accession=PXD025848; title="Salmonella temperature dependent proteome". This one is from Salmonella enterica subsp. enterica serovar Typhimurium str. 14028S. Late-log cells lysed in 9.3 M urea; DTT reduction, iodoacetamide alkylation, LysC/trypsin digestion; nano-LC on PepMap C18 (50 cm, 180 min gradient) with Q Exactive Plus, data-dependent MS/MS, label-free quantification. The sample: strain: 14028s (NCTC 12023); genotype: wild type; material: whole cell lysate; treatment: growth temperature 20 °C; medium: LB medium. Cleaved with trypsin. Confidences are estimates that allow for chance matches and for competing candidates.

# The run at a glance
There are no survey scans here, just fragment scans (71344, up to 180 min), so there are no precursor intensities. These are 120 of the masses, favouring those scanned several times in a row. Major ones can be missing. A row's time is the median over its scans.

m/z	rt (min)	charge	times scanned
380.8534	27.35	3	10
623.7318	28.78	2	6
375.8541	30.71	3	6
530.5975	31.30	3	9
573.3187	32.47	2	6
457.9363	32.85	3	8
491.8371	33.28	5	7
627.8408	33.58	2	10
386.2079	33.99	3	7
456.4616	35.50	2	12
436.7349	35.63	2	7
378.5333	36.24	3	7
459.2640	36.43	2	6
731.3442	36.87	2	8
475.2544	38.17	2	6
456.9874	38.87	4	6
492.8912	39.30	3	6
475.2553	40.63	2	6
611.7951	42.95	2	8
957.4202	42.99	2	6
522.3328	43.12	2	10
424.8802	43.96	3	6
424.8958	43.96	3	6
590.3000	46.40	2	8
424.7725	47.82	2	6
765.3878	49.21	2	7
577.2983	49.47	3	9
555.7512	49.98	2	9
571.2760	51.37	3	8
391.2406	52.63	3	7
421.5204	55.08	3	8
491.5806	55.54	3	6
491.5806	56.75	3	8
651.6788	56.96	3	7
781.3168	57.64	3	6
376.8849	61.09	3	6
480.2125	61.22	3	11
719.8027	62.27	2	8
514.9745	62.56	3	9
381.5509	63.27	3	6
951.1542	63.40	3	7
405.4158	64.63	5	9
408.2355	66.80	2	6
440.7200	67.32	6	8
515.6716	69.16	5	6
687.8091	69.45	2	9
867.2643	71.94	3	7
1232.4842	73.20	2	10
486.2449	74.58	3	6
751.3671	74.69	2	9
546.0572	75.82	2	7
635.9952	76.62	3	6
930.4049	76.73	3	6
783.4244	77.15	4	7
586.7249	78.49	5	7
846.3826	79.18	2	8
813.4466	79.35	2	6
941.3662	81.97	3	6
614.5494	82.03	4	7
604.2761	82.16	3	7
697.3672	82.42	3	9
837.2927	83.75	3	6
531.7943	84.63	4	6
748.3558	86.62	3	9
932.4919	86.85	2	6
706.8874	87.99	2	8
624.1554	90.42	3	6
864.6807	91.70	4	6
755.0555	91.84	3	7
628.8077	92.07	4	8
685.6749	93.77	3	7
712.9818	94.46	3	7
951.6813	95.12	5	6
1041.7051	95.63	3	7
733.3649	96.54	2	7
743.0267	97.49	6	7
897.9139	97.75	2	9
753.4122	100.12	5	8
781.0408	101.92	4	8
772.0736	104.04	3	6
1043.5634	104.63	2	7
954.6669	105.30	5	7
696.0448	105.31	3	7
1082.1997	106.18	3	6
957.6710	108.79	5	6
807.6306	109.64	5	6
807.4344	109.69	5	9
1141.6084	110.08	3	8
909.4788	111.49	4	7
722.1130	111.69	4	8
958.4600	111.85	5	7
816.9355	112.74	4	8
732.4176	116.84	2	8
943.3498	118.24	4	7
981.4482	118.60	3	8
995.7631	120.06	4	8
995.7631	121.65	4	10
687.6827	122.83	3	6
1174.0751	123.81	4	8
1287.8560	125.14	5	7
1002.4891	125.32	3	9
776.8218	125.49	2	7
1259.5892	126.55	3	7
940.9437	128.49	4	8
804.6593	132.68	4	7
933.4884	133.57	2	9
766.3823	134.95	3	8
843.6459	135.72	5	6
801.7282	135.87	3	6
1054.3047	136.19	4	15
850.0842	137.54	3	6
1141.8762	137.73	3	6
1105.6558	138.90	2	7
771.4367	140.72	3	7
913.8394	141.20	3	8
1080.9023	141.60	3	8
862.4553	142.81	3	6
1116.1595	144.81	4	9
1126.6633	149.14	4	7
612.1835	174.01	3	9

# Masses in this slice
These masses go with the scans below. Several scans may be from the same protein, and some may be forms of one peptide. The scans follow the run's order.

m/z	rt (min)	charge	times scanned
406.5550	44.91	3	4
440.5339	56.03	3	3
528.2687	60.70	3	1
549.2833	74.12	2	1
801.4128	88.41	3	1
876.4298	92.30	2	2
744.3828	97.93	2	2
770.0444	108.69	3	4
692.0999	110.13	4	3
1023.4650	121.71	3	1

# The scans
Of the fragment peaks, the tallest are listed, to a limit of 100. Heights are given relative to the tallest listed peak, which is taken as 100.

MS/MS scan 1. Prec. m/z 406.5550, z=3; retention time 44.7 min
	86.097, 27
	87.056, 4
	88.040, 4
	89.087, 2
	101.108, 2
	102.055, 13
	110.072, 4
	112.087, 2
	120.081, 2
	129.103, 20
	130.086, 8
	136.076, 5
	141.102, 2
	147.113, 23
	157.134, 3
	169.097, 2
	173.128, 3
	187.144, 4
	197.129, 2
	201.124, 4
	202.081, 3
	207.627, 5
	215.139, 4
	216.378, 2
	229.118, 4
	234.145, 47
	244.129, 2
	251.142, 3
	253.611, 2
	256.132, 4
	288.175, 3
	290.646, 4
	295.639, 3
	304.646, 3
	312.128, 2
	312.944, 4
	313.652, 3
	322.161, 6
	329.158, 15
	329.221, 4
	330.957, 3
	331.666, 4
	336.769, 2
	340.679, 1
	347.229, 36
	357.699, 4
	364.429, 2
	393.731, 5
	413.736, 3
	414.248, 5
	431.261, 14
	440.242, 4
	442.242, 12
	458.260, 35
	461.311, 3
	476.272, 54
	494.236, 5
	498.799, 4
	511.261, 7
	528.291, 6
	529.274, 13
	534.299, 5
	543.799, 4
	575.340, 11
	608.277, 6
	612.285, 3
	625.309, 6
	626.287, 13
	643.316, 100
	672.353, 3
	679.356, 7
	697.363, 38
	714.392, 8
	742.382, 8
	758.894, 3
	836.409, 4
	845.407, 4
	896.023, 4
Putative peptide: DGRISNVELSK
Posterior probability: 99%
Source protein: Leucine-responsive regulatory protein (lrp, P0A2S0)
What each peak is: y1 at 147.113; y2 at 234.145; y3 at 347.229; y4 at 476.272; y5 at 575.340; y5(2+) at 288.175; b3 at 329.158; b4 at 442.242; b5 at 529.274; b6 at 643.316; b6(2+) at 322.161; b7 at 742.382; y1-18 at 129.103; y1-17 at 130.086; y3-18 at 329.221; y4-18 at 458.260; y6-17 at 672.353; b3-17 at 312.128; b5-18 at 511.261; b5-18(2+) at 256.132; b6-18 at 625.309; b6-17 at 626.287; b6-17(2+) at 313.652; a1 at 88.040; a4 at 414.248; a7 at 714.392; internal IS-28 at 173.128; internal IS at 201.124; internal SN at 202.081; internal VE at 229.118; imm L/I at 86.097; imm N at 87.056; imm K at 101.108; imm E at 102.055; imm R-17 at 112.087

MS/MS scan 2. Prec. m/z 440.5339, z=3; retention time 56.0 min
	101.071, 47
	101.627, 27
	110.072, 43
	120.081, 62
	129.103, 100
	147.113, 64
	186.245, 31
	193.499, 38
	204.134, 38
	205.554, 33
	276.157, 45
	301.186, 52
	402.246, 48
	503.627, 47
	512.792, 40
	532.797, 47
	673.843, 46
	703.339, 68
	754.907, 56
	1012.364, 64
Putative peptide: unidentified

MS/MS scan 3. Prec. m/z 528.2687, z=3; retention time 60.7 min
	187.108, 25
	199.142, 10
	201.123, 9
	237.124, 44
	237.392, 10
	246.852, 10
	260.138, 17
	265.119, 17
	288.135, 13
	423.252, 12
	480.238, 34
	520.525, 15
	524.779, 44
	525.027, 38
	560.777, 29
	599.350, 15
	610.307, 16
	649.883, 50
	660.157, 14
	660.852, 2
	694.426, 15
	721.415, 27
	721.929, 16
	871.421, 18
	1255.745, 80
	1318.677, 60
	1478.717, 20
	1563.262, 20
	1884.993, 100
Putative peptide: TYVVMEEVKQSNR
Posterior probability: 90%
Source protein: Leucine-responsive regulatory protein (lrp, P0A2S0)
What each peak is: y9(2+) at 560.777; y10(2+) at 610.307; y11 at 1318.677; b2 at 265.119; a2 at 237.124

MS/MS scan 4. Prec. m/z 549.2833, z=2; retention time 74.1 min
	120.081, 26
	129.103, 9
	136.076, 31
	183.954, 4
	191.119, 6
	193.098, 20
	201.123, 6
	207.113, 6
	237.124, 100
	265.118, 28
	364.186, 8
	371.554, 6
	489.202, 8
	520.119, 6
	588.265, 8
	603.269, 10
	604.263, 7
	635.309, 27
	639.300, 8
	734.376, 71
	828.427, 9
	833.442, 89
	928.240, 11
Putative peptide: TYVVMEEVK
Posterior probability: 90%
Source protein: Leucine-responsive regulatory protein (lrp, P0A2S0)
What each peak is: y5 at 635.309; y6 at 734.376; y7 at 833.442; b2 at 265.118; b3 at 364.186; y1-18 at 129.103; a2 at 237.124; internal VMEE at 489.202; imm Y at 136.076

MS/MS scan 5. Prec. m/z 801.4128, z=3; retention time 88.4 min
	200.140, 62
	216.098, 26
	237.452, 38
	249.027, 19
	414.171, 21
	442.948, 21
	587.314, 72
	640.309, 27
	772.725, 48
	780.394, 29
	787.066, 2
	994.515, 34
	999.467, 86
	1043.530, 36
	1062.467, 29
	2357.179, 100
Putative peptide: no peptide assigned

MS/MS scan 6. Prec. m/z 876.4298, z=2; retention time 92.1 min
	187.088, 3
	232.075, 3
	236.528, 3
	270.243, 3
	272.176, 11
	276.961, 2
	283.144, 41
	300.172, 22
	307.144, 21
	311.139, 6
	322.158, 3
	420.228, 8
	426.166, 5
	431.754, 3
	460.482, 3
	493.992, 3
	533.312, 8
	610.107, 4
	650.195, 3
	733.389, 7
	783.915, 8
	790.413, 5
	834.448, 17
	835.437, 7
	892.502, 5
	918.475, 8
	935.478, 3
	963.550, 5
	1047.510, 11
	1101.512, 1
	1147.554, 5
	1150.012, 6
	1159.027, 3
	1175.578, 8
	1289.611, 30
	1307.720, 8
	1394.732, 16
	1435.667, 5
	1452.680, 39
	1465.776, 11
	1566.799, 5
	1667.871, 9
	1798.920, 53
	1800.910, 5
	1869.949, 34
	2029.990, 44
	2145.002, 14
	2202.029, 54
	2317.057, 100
Putative peptide: LWYNQEQQELIC[+57.0215]K
Posterior probability: 99%
Source protein: UPF0434 protein YcaR (ycaR, Q7CQT7)
What each peak is: y2 at 307.144; y3 at 420.228; y4 at 533.312; y6 at 790.413; y7 at 918.475; y8 at 1047.510; y9 at 1175.578; y10 at 1289.611; y11 at 1452.680; b2 at 300.172; y11-17 at 1435.667; a2 at 272.176

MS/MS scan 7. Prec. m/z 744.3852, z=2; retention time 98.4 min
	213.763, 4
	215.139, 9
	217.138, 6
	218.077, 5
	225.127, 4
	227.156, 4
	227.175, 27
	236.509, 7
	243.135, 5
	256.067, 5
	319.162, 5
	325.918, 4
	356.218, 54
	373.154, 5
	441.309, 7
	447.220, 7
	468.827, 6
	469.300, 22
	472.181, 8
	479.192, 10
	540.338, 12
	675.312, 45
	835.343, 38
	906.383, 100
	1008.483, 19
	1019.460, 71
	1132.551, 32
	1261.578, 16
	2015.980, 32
Putative peptide: LLEIIAC[+57.0215]PVC[+57.0215]N[+0.9840]GK
Posterior probability: 95%
Source protein: UPF0434 protein YcaR (ycaR, Q7CQT7)
What each peak is: y3 at 319.162; y4 at 479.192; y6 at 675.312; y7 at 835.343; y8 at 906.383; y9 at 1019.460; y10 at 1132.551; y11 at 1261.578; b2 at 227.175; b3 at 356.218; b4 at 469.300; a4 at 441.309; internal LE-28 at 215.139; internal LE at 243.135

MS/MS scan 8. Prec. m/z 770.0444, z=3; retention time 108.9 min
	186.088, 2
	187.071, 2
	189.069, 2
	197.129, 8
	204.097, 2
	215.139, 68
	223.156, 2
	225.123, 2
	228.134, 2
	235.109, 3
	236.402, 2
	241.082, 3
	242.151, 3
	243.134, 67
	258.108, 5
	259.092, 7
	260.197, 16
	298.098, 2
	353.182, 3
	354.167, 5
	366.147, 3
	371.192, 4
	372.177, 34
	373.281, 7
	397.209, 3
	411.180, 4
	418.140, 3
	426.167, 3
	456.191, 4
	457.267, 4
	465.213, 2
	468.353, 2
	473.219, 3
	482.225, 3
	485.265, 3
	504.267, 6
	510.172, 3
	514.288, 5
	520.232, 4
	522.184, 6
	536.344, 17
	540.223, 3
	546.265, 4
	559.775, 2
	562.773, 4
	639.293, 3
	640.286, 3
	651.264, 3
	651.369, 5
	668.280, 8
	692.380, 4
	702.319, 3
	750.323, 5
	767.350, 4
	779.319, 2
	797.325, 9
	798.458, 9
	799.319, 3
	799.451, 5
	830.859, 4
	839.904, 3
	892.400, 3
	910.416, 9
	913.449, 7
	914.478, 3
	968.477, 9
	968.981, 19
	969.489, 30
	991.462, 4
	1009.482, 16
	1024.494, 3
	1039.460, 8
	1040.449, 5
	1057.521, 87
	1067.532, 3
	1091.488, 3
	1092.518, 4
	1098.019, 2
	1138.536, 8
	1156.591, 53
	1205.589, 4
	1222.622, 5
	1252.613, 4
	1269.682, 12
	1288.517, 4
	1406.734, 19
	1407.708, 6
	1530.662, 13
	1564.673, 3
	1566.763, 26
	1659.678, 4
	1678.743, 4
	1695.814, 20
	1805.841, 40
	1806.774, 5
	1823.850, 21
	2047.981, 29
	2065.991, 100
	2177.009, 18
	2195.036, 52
Putative peptide: LEEIQEC[+57.0215]HLVSGDFDYLLK
Posterior probability: 99%
Source protein: Leucine-responsive regulatory protein (lrp, P0A2S0)
What each peak is: y2 at 260.197; y3 at 373.281; y4 at 536.344; y5 at 651.369; y9 at 1057.521; y10 at 1156.591; y11 at 1269.682; y12 at 1406.734; y13 at 1566.763; y14 at 1695.814; y15 at 1823.850; y16(2+) at 968.981; y17 at 2065.991; y18 at 2195.036; y18(2+) at 1098.019; b2 at 243.134; b3 at 372.177; b4 at 485.265; b8 at 1039.460; b8(2+) at 520.232; y14-17(2+) at 839.904; y15-18 at 1805.841; y17-18 at 2047.981; y17-18(2+) at 1024.494; y18-18 at 2177.009; b2-18 at 225.123; b3-18 at 354.167; a2 at 215.139; a4 at 457.267; internal EE-18 at 241.082; internal IQ at 242.151; internal QE at 258.108; internal EE at 259.092; internal C[+57.0215]H at 298.098; internal EIQ-18 at 353.182; internal EIQ at 371.192; internal C[+57.0215]HL at 411.180; internal QEC[+57.0215] at 418.140; internal FDY at 426.167; internal EC[+57.0215]HL at 540.223; y16(2+) 13C at 969.489

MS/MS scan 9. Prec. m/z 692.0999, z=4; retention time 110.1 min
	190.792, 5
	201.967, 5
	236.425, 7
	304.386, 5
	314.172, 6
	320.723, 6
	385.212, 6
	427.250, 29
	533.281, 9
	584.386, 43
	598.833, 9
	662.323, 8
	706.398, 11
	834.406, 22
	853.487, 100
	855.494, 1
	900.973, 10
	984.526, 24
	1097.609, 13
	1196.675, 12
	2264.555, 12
Putative peptide: ATPHINAEMGDFADVVLMPGDPLRAK
Posterior probability: 90%
Source protein: Purine nucleoside phosphorylase DeoD-type (deoD, Q8ZJV7)
What each peak is: y5 at 584.386; y8 at 853.487; y8(2+) at 427.250; y9 at 984.526; y10 at 1097.609; y11 at 1196.675; y17(2+) at 900.973; b8 at 834.406; internal DVV at 314.172; internal PHINA at 533.281; internal PHINAE at 662.323

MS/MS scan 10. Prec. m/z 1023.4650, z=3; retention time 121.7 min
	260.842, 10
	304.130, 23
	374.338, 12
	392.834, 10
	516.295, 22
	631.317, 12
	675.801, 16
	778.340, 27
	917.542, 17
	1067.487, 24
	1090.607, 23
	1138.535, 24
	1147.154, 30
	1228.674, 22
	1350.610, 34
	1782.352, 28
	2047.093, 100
Putative peptide: GTYVFTNDFAALMADTPDAPDSHDPLMR
Posterior probability: 60%
Source protein: Galactose-1-phosphate uridylyltransferase (galT, P22714), if the peptide is right
What each peak is: y4 at 516.295; y5 at 631.317; y9 at 1067.487; y10 at 1138.535; y12 at 1350.610; y12(2+) at 675.801; b3-18 at 304.130

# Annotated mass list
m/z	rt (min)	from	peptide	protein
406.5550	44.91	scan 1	DGRISNVELSK	lrp
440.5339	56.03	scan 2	not assigned	-
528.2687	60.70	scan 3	TYVVMEEVKQSNR	lrp
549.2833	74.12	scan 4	TYVVMEEVK	lrp
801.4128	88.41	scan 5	not assigned	-
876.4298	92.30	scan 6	LWYNQEQQELIC[+57.0215]K	ycaR
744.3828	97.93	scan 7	LLEIIAC[+57.0215]PVC[+57.0215]N[+0.9840]GK	ycaR
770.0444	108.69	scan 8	LEEIQEC[+57.0215]HLVSGDFDYLLK	lrp
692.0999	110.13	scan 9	ATPHINAEMGDFADVVLMPGDPLRAK	deoD
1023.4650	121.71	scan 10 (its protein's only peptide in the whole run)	GTYVFTNDFAALMADTPDAPDSHDPLMR (uncertain)	galT, if the peptide is right (rests on one peptide)

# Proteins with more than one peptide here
- Scans 1, 3, 4 and 8: 4 peptides of Leucine-responsive regulatory protein (lrp, P0A2S0). These scans cover residues 26-36, 100-118 and 146-158 of its 164 residues.
- Scans 6 and 7: 2 peptides of UPF0434 protein YcaR (ycaR, Q7CQT7). These scans cover residues 5-30 of its 60 residues.